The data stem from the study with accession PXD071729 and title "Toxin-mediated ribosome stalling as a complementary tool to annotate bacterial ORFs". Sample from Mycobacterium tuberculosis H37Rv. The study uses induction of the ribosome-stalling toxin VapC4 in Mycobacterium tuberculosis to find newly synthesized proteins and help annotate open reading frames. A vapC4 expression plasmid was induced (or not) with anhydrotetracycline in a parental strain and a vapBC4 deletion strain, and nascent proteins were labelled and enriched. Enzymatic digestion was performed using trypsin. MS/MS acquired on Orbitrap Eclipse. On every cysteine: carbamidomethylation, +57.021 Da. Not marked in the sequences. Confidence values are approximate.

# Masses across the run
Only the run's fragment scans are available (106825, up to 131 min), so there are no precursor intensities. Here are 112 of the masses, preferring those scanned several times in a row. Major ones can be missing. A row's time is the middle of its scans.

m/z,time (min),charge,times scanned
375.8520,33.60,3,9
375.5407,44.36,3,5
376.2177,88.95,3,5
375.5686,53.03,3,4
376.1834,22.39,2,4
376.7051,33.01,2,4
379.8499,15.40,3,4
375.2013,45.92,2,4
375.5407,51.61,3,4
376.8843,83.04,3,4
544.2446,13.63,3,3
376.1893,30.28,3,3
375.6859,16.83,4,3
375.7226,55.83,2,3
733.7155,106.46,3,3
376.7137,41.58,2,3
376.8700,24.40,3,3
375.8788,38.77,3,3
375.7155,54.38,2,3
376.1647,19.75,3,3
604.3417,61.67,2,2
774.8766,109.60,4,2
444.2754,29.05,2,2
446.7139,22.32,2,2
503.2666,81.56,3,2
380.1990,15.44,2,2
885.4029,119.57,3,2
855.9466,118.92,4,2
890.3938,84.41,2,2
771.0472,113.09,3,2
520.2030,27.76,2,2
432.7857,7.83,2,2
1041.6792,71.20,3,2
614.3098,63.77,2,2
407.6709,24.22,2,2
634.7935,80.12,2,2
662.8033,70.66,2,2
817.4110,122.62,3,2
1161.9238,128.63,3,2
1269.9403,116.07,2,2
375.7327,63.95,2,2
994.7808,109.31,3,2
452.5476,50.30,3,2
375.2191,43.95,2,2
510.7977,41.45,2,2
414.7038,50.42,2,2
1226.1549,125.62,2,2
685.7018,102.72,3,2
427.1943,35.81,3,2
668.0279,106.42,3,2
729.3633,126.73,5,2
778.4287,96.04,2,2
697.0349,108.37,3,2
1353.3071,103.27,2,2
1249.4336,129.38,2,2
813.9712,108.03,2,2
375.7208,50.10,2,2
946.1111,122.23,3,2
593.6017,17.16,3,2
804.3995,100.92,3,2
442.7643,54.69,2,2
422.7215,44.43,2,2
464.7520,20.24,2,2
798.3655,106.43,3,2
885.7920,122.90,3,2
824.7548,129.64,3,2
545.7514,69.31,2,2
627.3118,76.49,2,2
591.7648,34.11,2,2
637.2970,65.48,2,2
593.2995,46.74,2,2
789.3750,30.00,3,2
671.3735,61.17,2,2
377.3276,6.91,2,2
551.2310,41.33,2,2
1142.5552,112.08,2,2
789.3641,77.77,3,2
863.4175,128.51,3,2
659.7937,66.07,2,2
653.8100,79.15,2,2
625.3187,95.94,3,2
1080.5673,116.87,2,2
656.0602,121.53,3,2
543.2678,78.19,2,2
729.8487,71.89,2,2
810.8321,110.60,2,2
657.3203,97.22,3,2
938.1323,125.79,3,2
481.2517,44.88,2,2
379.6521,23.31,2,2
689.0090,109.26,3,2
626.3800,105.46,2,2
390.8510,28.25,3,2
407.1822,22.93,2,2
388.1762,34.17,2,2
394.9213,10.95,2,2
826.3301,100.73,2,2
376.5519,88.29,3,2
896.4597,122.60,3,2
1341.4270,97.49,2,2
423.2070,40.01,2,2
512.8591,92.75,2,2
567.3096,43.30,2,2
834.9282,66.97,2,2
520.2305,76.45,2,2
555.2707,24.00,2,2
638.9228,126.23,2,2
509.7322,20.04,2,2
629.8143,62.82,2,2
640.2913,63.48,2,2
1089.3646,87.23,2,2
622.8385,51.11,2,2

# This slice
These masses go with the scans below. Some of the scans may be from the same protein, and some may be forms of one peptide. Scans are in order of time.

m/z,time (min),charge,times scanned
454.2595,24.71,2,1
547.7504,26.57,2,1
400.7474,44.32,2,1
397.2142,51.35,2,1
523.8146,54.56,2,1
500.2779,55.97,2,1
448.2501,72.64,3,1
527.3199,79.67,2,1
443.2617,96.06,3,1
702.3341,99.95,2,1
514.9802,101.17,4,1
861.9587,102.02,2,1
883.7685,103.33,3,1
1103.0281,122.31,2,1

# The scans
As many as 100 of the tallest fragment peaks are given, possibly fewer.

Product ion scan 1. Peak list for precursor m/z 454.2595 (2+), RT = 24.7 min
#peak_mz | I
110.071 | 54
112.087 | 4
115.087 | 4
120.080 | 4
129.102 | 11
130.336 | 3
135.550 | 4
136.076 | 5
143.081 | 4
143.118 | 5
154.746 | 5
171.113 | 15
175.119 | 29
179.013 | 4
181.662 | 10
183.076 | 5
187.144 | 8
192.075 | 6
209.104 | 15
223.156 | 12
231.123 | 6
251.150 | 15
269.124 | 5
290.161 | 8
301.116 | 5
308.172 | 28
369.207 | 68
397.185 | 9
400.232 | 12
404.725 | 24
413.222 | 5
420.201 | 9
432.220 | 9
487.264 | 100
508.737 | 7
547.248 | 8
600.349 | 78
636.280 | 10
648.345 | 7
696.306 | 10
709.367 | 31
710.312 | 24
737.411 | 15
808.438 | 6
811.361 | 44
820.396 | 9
Marked peaks:
imm H: 110.071
imm R-NH3: 112.087
a2: 143.118
b2: 171.113
y1: 175.119
int. AH: 209.104
int. HL-CO: 223.156
int. HL: 251.150
b3-H2O: 290.161
b3: 308.172
y6++: 369.207
y3: 400.232
y7++: 404.725
y4: 487.264
y5: 600.349
y6: 737.411
y7: 808.438
Plausible peptides:
1) VAHLSPQR (0.99)

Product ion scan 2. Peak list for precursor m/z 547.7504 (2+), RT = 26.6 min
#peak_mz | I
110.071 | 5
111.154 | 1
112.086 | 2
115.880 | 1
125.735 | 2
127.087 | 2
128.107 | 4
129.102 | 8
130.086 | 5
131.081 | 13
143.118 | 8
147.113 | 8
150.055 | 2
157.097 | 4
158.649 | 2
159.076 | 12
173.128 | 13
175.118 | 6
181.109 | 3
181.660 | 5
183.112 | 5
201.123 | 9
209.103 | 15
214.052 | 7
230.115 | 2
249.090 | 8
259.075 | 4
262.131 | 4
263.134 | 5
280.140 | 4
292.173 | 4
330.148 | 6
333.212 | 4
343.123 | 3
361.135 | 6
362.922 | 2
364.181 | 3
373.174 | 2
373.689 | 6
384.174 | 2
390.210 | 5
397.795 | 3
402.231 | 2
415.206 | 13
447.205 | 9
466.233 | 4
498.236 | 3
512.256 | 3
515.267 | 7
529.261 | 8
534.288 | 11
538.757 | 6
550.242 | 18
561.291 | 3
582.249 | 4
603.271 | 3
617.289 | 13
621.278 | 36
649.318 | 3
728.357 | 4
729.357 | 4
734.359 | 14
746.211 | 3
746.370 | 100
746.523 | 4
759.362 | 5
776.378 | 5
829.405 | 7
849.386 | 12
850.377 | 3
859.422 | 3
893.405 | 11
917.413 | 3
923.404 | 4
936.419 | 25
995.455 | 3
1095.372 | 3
Marked peaks:
imm R-NH3: 112.086
a2: 131.081
b2: 159.076
y1: 175.118
b4-H2O: 343.123
b4: 361.135
y3: 390.210
y4: 550.242
y5-H2O: 603.271
y5: 621.278
y6: 734.359
y7: 849.386
y8: 936.419
Plausible peptides:
1) SASDLACQSR (0.99)
Likely co-fragmented peptide: VTM(+15.99)PDSNSVK, 2+, precursor 547.26. Ions: y1 147.113, b2 201.123, y3 333.212, y5 534.288, y6 649.318, y7 746.370, y8 893.405

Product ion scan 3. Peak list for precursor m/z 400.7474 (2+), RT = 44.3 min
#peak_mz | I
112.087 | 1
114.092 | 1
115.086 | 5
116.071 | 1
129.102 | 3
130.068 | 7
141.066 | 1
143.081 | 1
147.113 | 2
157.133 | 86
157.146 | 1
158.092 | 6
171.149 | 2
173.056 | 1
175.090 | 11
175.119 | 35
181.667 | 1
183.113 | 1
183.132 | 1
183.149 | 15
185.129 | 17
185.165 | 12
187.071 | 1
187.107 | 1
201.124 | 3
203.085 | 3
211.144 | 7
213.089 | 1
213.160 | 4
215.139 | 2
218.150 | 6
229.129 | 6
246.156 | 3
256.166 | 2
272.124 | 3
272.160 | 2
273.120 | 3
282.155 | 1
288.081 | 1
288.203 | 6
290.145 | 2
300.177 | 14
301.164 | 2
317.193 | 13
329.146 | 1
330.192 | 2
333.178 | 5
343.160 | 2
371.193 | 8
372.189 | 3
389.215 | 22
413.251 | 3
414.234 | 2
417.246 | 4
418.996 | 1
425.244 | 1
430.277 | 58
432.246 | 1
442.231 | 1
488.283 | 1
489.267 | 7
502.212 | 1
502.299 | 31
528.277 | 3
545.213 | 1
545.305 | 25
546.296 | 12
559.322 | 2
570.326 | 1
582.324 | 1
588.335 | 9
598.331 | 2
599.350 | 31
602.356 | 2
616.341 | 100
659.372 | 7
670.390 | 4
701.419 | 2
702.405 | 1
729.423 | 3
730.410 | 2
Marked peaks:
y1-H2O: 129.102
y1: 147.113
a2: 185.165
y2-NH3: 201.124
b2: 213.160
y2: 218.150
y3: 333.178
y4-H2O: 414.234
y4: 432.246
y5: 489.267
y6-H2O: 570.326
y6: 588.335
y7: 701.419
Plausible peptides:
1) VLVGVDAK (0.90)
Likely co-fragmented peptide: MAPLVDR, 2+, precursor 401.22. Ions: y1 175.119, b2 203.085, y2 290.145, y3 389.215, y4 502.299, y5 599.350, y6 670.390

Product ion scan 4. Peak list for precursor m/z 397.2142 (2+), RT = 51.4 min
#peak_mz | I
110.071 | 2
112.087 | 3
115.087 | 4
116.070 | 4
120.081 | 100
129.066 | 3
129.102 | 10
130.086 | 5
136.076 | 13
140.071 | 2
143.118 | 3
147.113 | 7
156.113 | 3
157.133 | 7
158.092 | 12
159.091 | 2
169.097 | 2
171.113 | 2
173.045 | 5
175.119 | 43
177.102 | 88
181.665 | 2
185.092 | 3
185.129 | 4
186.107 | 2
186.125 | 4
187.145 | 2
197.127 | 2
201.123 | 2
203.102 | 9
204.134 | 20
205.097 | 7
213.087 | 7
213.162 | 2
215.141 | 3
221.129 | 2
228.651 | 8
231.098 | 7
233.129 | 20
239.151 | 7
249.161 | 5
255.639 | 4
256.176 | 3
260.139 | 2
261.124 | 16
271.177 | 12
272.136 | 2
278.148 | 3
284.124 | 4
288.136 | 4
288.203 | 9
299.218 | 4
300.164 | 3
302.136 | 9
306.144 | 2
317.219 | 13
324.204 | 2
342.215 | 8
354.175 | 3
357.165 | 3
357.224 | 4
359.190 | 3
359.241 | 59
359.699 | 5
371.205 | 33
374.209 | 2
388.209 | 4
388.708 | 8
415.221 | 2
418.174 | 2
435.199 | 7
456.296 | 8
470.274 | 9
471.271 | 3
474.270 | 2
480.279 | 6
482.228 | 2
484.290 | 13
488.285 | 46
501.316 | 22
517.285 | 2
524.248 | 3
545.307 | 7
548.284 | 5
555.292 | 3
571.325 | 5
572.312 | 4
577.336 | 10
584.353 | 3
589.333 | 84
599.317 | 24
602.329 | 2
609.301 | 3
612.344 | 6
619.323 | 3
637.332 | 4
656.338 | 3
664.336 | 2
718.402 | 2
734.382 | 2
Marked peaks:
imm R-NH3: 112.087
imm F: 120.081
int. AL-CO: 157.133
y1-NH3: 158.092
y1: 175.119
a2: 177.102
int. AL: 185.129
int. TE-CO: 203.102
b2: 205.097
int. TE-H2O: 213.087
int. TE: 231.098
y2-NH3: 271.177
a3: 278.148
int. TEA-H2O: 284.124
b3-H2O: 288.136
y2: 288.203
int. TEA: 302.136
b3: 306.144
y3-NH3: 342.215
y3: 359.241
y6-H2O++: 359.699
precursor-H2O++: 388.209
int. TEAL: 415.221
y4-H2O: 470.274
y4: 488.285
y5-H2O: 571.325
y5: 589.333
Plausible peptides:
1) GFTEALR (0.98)

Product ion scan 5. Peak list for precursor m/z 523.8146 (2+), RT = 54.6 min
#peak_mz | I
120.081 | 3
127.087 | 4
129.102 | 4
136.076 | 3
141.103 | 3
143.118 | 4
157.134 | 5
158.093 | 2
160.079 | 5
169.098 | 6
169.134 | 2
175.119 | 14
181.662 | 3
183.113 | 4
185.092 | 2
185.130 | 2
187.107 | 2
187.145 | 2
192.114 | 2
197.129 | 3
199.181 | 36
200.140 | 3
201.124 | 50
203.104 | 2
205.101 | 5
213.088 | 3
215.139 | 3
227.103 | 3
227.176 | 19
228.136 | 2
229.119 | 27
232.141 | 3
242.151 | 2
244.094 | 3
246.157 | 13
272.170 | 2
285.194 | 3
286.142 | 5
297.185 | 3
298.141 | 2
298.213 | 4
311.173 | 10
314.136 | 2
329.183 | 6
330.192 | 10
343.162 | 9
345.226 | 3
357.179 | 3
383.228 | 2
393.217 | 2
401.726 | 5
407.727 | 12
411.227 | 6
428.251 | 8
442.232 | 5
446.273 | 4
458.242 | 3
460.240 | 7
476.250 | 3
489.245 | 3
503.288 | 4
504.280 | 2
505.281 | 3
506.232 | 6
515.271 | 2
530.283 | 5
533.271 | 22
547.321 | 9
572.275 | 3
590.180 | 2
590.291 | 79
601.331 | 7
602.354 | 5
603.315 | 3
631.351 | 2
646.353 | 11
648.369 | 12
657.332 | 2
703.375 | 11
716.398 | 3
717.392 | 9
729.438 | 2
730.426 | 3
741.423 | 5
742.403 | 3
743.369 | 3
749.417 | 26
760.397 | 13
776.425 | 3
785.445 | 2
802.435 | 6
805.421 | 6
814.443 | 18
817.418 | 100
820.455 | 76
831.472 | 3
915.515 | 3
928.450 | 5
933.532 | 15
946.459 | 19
Marked peaks:
y1-NH3: 158.093
y1: 175.119
a2: 199.181
b2: 227.176
y2: 232.141
b3: 298.213
y3: 345.226
y8-H2O++: 401.726
y4: 446.273
y5: 547.321
y6: 648.369
y7: 749.417
y8: 820.455
y9: 933.532
Plausible peptides:
1) ILATTTTLGR (0.99)

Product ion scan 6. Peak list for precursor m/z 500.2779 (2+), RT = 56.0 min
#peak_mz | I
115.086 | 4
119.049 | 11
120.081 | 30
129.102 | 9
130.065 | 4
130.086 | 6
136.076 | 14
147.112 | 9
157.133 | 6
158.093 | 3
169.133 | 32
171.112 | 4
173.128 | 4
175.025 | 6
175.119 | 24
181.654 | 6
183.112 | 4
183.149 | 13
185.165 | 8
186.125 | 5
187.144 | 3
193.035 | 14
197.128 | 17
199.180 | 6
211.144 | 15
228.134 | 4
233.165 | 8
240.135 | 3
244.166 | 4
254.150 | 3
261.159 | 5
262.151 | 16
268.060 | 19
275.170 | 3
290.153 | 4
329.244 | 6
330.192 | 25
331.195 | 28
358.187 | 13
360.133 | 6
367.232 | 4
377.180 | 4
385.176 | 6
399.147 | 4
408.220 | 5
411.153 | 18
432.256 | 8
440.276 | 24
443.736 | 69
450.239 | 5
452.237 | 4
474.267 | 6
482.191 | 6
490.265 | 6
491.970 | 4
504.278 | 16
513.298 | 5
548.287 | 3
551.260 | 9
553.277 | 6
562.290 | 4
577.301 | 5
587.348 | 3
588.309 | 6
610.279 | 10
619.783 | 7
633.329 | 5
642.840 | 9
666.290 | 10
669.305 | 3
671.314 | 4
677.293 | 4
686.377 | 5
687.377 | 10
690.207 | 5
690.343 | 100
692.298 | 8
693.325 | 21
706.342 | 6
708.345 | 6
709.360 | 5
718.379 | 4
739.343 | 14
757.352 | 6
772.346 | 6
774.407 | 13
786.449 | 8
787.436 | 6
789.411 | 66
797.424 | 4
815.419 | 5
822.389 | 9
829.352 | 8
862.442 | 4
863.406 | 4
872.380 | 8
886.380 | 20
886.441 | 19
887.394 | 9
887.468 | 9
Marked peaks:
y1-NH3: 158.093
y1: 175.119
a2: 183.149
b2: 211.144
int. PVG: 254.150
y2: 262.151
b4: 367.232
y8++: 443.736
y4: 504.278
y6: 690.343
y7: 789.411
Plausible peptides:
1) LPVGELESR (0.99)

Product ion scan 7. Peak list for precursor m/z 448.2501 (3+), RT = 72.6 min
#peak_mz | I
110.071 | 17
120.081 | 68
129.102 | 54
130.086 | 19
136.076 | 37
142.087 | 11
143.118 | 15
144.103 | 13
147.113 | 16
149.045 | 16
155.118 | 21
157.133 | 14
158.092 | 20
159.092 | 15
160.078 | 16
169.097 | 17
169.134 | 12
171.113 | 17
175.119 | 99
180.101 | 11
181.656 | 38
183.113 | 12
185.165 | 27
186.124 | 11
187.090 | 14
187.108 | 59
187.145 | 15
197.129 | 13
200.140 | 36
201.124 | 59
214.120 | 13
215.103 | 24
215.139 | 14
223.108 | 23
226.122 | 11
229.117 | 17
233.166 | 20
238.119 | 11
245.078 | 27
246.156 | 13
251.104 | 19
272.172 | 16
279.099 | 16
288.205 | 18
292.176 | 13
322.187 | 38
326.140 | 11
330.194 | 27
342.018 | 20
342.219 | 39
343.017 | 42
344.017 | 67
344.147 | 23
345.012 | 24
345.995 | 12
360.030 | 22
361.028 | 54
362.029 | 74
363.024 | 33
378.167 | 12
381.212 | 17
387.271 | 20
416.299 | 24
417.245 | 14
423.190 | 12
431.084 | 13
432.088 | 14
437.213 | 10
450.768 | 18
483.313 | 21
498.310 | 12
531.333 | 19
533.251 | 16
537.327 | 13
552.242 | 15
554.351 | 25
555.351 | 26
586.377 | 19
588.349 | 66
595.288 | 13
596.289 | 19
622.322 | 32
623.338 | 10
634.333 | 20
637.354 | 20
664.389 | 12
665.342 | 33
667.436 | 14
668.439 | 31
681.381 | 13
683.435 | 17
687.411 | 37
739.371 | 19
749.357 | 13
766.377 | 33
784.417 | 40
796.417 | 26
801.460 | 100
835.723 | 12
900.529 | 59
Marked peaks:
y1-NH3: 158.092
y1: 175.119
y3-NH3++: 200.140
a2: 201.124
b2: 229.117
y2: 288.205
b3: 344.147
y3: 416.299
y8++: 450.768
y4: 531.333
y5: 588.349
y6: 687.411
y7: 801.460
y8: 900.529
Plausible peptides:
1) VEDVVNVGDKLR (0.99)

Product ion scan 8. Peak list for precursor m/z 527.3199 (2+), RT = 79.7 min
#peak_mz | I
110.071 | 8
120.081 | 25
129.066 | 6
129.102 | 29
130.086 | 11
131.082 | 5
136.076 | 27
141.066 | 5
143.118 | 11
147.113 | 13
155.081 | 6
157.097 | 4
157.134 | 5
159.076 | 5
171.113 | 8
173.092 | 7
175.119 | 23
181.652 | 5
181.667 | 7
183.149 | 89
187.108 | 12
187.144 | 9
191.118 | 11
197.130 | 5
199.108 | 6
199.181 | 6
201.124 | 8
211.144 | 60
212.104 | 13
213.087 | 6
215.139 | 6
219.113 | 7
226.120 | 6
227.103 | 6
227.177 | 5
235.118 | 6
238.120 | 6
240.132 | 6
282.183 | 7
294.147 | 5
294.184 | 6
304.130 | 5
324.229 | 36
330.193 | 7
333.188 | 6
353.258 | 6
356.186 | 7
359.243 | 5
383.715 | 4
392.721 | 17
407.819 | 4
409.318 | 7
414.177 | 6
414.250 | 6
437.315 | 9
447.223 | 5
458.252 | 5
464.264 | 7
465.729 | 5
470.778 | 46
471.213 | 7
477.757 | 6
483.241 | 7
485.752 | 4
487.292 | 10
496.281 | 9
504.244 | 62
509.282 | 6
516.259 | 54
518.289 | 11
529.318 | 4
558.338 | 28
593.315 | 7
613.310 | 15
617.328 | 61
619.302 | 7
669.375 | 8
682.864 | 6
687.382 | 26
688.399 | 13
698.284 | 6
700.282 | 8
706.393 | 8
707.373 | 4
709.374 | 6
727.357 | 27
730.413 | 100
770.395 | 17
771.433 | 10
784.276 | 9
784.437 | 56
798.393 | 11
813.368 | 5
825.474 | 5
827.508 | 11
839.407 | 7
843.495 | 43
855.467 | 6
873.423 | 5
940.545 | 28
Marked peaks:
y1-H2O: 129.102
y1-NH3: 130.086
int. IG-CO: 143.118
y1: 147.113
int. IG: 171.113
a2: 183.149
int. IL-CO: 199.181
b2: 211.144
int. IL: 227.177
b3: 324.229
a4: 409.318
b4: 437.315
y5: 447.223
y10++: 470.778
y6: 504.244
y7: 617.328
y8: 730.413
y9: 843.495
y10: 940.545
Plausible peptides:
1) IPILIGGGGEK (0.99)
Likely co-fragmented peptide: RFPDPNAPEAQAIR, 3+, precursor 527.94. Ions: y1 175.119, y3 359.243, b4 516.259, y5 558.338, b5 613.310, y6 687.382, b6 727.357, y7 784.437, b7 798.393, y8 855.467

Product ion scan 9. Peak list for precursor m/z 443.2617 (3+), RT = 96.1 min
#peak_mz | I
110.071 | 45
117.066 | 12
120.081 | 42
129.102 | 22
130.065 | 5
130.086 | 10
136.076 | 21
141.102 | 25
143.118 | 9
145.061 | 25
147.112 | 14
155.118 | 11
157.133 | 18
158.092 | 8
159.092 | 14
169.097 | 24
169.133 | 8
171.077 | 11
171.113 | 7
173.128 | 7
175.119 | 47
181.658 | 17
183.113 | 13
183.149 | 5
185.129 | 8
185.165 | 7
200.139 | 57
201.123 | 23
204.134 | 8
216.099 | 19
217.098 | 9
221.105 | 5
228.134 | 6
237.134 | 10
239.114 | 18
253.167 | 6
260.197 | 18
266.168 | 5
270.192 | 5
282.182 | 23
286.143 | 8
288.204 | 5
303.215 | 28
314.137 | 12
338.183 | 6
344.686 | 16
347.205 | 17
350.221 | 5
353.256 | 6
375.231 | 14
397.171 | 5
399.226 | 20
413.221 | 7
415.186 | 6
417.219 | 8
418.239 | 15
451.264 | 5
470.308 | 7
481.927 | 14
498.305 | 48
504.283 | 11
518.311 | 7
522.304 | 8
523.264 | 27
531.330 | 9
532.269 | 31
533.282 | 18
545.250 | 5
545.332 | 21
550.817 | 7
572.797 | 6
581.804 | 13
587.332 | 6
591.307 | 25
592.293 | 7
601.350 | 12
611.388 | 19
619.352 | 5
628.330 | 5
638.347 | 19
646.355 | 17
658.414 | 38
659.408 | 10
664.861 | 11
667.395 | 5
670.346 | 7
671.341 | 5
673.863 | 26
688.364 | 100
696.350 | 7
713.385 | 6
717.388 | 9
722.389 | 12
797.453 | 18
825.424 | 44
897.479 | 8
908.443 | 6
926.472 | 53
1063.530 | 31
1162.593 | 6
Marked peaks:
y1-NH3: 158.092
y1: 175.119
b2-NH3: 253.167
y4++: 266.168
b2: 270.192
y2: 303.215
b7++: 399.226
y3: 418.239
a4: 470.308
b4: 498.305
b9-H2O++: 504.283
y4: 531.330
b5: 611.388
y5: 646.355
y6: 717.388
b7: 797.453
Plausible peptides:
1) LRVEIADIDKR (0.99)
Likely co-fragmented peptide: SGALPALVHTHPSETVR, 4+, precursor 443.74. Ions: b2 145.061, b3 216.099, y5 591.307, y6 688.364, y7 825.424, y8 926.472, y9 1063.530, y10 1162.593

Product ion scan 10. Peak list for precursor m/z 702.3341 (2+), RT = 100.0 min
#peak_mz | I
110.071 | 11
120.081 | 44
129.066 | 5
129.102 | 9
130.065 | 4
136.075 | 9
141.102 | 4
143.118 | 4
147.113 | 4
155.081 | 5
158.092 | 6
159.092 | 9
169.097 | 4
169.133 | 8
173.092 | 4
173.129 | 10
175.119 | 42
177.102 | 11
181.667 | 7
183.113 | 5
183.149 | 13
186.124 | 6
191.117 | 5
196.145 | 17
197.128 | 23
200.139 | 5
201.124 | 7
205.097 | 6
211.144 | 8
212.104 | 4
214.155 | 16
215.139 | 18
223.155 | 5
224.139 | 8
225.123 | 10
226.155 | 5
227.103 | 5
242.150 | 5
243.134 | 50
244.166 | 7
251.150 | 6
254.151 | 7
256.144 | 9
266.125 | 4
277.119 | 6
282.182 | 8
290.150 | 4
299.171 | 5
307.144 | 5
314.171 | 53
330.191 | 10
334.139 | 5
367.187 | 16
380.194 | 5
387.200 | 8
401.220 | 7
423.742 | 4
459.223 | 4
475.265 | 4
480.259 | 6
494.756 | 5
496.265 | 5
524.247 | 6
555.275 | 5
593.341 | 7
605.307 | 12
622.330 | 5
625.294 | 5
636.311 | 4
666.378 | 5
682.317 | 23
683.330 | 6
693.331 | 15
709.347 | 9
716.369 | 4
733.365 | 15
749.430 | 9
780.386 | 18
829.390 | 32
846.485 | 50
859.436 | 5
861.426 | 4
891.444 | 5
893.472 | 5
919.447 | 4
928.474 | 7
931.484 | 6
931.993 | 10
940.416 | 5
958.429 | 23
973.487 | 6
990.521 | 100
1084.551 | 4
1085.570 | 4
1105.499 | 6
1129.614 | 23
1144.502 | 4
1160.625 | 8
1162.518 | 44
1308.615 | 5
Marked peaks:
imm F: 120.081
y1-NH3: 158.092
y1: 175.119
a2: 214.155
b2-H2O: 224.139
b2-NH3: 225.123
b2: 242.150
b3: 299.171
int. GFE: 334.139
y4: 524.247
y5: 625.294
y6: 682.317
precursor-H2O++: 693.331
y7: 829.390
y8-H2O: 940.416
y8: 958.429
y9: 1105.499
y10-H2O: 1144.502
y10: 1162.518
Plausible peptides:
1) QLGFEFGTFSDR (0.99)
Likely co-fragmented peptide: IEAVPIAGFAQMR, 2+, precursor 701.88. Ions: b2 243.134, b3 314.171, y6 709.347, y7 780.386, y8 893.472, y9 990.521, y11 1160.625

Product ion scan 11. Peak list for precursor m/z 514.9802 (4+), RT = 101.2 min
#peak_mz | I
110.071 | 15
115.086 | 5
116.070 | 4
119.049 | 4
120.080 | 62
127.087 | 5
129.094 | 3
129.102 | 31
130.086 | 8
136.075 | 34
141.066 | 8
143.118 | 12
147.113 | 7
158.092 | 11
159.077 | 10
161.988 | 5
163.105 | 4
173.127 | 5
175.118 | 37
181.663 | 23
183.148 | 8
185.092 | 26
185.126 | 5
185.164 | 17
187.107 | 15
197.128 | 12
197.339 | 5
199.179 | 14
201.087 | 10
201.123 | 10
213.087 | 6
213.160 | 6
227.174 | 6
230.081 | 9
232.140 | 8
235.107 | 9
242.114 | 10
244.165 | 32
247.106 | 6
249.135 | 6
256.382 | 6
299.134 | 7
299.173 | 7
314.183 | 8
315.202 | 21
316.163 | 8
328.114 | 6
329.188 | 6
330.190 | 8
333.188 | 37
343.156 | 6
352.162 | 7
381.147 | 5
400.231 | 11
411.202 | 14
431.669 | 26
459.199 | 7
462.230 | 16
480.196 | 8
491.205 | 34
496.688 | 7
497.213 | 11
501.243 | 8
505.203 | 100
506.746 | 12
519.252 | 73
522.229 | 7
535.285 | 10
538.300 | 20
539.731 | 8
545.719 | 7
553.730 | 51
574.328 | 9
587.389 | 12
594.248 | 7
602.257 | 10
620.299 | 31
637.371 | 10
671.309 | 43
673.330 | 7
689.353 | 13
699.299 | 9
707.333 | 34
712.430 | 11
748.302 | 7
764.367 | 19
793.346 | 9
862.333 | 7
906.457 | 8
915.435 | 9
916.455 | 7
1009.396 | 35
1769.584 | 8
Marked peaks:
imm H: 110.071
imm F: 120.080
imm Y: 136.075
int. TG-H2O: 141.066
y1-NH3: 158.092
int. TG: 159.077
y1: 175.118
y2: 232.140
int. FS: 235.107
b2-CH4SO: 247.106
y3-NH3: 316.163
y3: 333.188
b6++: 431.669
y4: 462.230
b7-NH3++: 496.688
y5-H2O: 501.243
b7++: 505.203
y5: 519.252
b8++: 553.730
b9++: 602.257
y6: 620.299
y7: 707.333
b6: 862.333
b7: 1009.396
Plausible peptides:
1) YM(+15.99)HHYNFPPFSTGETGR (0.99)

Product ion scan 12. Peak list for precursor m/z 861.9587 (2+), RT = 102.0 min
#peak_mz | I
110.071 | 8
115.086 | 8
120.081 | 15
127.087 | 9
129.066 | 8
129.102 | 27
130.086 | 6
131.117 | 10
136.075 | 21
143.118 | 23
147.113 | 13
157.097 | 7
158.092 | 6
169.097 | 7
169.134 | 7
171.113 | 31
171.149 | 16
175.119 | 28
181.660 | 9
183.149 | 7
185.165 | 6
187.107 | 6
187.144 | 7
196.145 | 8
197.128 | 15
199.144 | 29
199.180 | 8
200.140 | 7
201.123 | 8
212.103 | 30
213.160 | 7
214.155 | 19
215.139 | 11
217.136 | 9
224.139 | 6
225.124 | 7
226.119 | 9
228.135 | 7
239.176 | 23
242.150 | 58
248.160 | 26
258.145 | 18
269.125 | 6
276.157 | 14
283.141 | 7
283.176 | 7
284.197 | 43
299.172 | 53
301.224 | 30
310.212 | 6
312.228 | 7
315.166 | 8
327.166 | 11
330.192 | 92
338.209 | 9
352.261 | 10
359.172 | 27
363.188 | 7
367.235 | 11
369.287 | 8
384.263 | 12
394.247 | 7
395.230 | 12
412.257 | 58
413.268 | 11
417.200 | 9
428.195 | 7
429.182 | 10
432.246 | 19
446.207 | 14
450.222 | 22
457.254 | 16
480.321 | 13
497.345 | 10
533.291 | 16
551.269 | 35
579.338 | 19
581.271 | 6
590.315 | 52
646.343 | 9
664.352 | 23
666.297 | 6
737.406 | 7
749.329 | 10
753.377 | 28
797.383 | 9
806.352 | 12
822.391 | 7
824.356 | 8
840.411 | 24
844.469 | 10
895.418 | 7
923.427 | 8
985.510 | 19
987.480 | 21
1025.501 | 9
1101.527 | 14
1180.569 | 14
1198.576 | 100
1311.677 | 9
Marked peaks:
imm F: 120.081
y1-H2O: 129.102
y1-NH3: 130.086
imm Y: 136.075
a2: 143.118
y1: 147.113
b2: 171.113
y2-H2O: 258.145
y2: 276.157
b3: 284.197
int. GLQ: 299.172
int. GTGV: 315.166
int. PNF: 359.172
a4: 384.263
b4-H2O: 394.247
b4-NH3: 395.230
b4: 412.257
y4: 432.246
int. PNFS: 446.207
y5: 533.291
y10++: 551.269
y6: 590.315
y7: 753.377
y8-H2O: 822.391
y8: 840.411
y9: 987.480
y10: 1101.527
y11-H2O: 1180.569
y11: 1198.576
y12: 1311.677
Plausible peptides:
1) LGLQIPNFSYGTGVEK (0.99)

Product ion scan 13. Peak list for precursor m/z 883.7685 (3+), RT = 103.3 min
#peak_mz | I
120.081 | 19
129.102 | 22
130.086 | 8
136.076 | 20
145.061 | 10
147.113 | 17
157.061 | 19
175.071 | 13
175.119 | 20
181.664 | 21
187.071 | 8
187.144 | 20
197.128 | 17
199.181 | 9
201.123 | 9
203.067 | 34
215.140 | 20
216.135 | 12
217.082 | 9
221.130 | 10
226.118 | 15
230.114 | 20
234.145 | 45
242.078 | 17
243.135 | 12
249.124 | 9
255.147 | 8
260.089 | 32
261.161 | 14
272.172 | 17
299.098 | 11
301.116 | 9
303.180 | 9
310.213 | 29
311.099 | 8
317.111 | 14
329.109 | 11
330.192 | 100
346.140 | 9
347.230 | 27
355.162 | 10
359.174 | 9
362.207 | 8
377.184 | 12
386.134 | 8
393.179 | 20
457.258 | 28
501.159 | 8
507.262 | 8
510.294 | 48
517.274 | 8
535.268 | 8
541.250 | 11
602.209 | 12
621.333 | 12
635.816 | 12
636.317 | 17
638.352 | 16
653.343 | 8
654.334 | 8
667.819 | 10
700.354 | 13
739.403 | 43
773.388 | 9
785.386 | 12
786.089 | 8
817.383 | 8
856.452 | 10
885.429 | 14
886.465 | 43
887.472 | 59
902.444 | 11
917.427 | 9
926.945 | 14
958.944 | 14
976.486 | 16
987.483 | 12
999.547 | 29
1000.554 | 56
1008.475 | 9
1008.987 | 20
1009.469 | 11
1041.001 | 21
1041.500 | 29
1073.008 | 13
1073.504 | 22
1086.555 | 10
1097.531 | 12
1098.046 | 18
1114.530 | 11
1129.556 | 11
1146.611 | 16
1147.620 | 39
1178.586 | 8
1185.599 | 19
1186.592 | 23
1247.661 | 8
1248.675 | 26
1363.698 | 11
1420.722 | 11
Marked peaks:
imm Y: 136.076
y1: 175.119
a2: 187.144
b2-H2O: 197.128
b2: 215.140
y2-NH3: 255.147
y2: 272.172
b3-H2O: 310.213
y11-CH4SO++: 635.816
y11-CH4SO++ 13C: 636.317
y11++: 667.819
y14-CH4SO++: 785.386
y14++: 817.383
y16-CH4SO++: 885.429
y8-CH4SO: 902.444
y16++: 917.427
Plausible peptides:
1) LTILEVM(+15.99)AEAIDRPDEM(+15.99)SPYAPR (0.90)
Likely co-fragmented peptide: SDGSGDTFLFTQYLSK, 2+, precursor 883.42. Ions: y1 147.113, b2 203.067, y2 234.145, b3 260.089, y3 347.230, y4 510.294, y5 638.352, y6 739.403, y7 886.465, y8 999.547

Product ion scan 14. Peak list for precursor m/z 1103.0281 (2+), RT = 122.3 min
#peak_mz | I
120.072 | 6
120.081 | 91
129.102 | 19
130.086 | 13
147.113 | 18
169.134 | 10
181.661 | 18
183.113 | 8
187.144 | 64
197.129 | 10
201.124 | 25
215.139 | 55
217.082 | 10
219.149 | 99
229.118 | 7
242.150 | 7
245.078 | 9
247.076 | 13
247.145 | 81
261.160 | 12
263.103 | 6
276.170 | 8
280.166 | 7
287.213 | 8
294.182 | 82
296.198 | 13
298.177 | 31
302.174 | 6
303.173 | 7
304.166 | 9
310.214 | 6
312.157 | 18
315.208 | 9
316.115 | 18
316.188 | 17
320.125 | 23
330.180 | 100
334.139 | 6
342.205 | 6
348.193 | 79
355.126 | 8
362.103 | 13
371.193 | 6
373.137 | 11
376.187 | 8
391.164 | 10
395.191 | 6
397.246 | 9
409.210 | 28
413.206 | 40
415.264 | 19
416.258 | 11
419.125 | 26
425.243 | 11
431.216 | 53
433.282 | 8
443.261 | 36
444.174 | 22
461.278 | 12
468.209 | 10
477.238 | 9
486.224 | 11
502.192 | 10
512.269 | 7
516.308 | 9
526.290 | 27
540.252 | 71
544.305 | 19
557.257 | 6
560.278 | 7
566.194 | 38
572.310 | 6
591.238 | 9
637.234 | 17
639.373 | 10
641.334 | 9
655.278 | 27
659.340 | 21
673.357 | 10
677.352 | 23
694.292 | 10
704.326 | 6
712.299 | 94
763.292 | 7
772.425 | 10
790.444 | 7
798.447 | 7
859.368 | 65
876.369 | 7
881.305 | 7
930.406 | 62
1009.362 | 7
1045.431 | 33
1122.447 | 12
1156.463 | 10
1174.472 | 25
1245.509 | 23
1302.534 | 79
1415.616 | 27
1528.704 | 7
Marked peaks:
imm F: 120.081
y1-H2O: 129.102
y1-NH3: 130.086
y1: 147.113
int. VT-H2O: 183.113
int. TL-CO: 187.144
int. TL-H2O: 197.129
int. VT: 201.124
int. TL: 215.139
int. TD: 217.082
a2: 219.149
int. DI: 229.118
int. LGA: 242.150
int. ED: 245.078
int. DM: 247.076
b2: 247.145
int. DF: 263.103
y2-H2O: 276.170
y2: 294.182
int. TLT-H2O: 298.177
int. AED: 316.115
int. TLT: 316.188
int. FGD: 320.125
b3-H2O: 330.180
int. DAF: 334.139
int. DIL: 342.205
b3: 348.193
int. DMD: 362.103
int. LGAE: 371.193
int. GAED: 373.137
int. DAFG: 391.164
y3: 409.210
int. GDMD: 419.125
int. TLTD: 431.216
a4: 433.282
b4: 461.278
y4: 540.252
y5: 655.278
b6-H2O: 659.340
b6: 677.352
y6-H2O: 694.292
y6: 712.299
b7-H2O: 772.425
b7: 790.444
y7: 859.368
y8: 930.406
y9: 1045.431
y10-H2O: 1156.463
y10: 1174.472
y11: 1245.509
y12: 1302.534
y13: 1415.616
y14: 1528.704
Plausible peptides:
1) FVTLTDILGAEDAFGDMDFK (0.99)

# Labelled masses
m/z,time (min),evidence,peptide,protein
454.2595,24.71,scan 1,VAHLSPQR,Putative oxidoreductase SadH (O50460)
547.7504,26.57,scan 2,SASDLACQSR,moaC1
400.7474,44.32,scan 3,VLVGVDAK,Putative oxidoreductase SadH (O50460)
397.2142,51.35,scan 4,GFTEALR,Putative oxidoreductase SadH (O50460)
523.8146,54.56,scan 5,ILATTTTLGR,moaC1
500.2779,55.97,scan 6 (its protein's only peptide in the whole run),LPVGELESR,Probable conserved exported protein (I6WZH9) (rests on one peptide)
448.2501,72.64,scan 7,VEDVVNVGDKLR,pnp
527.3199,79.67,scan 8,IPILIGGGGEK,Oxidoreductase (A0A655I1I2)
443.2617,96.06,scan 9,LRVEIADIDKR,pnp
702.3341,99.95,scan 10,QLGFEFGTFSDR,Oxidoreductase (A0A655I1I2)
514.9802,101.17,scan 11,YM(+15.99)HHYNFPPFSTGETGR,pnp
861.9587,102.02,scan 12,LGLQIPNFSYGTGVEK,Oxidoreductase (A0A655I1I2)
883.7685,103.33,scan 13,LTILEVM(+15.99)AEAIDRPDEM(+15.99)SPYAPR,pnp
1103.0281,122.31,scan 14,FVTLTDILGAEDAFGDMDFK,pnp

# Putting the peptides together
- Scans 1, 3 and 4: 3 peptides of Putative oxidoreductase SadH (Rv1245c, O50460). These scans cover residues 164-170, 217-224 and 240-247 of its 276 residues.
- Scans 2 and 5: 2 peptides of Cyclic pyranopterin monophosphate synthase 1 (moaC1, P9WJR9). These scans cover residues 102-111 and 161-170 of its 170 residues.
- Scans 7, 9, 11, 13 and 14: 5 peptides of Polyribonucleotide nucleotidyltransferase (pnp, P9WI57). These scans cover residues 407-423, 518-537, 574-596 and 707-727 of its 752 residues.
- Scans 8, 10 and 12: 3 peptides of Oxidoreductase (rutA_3, A0A655I1I2). These scans cover residues 238-253, 356-367 and 409-419 of its 540 residues.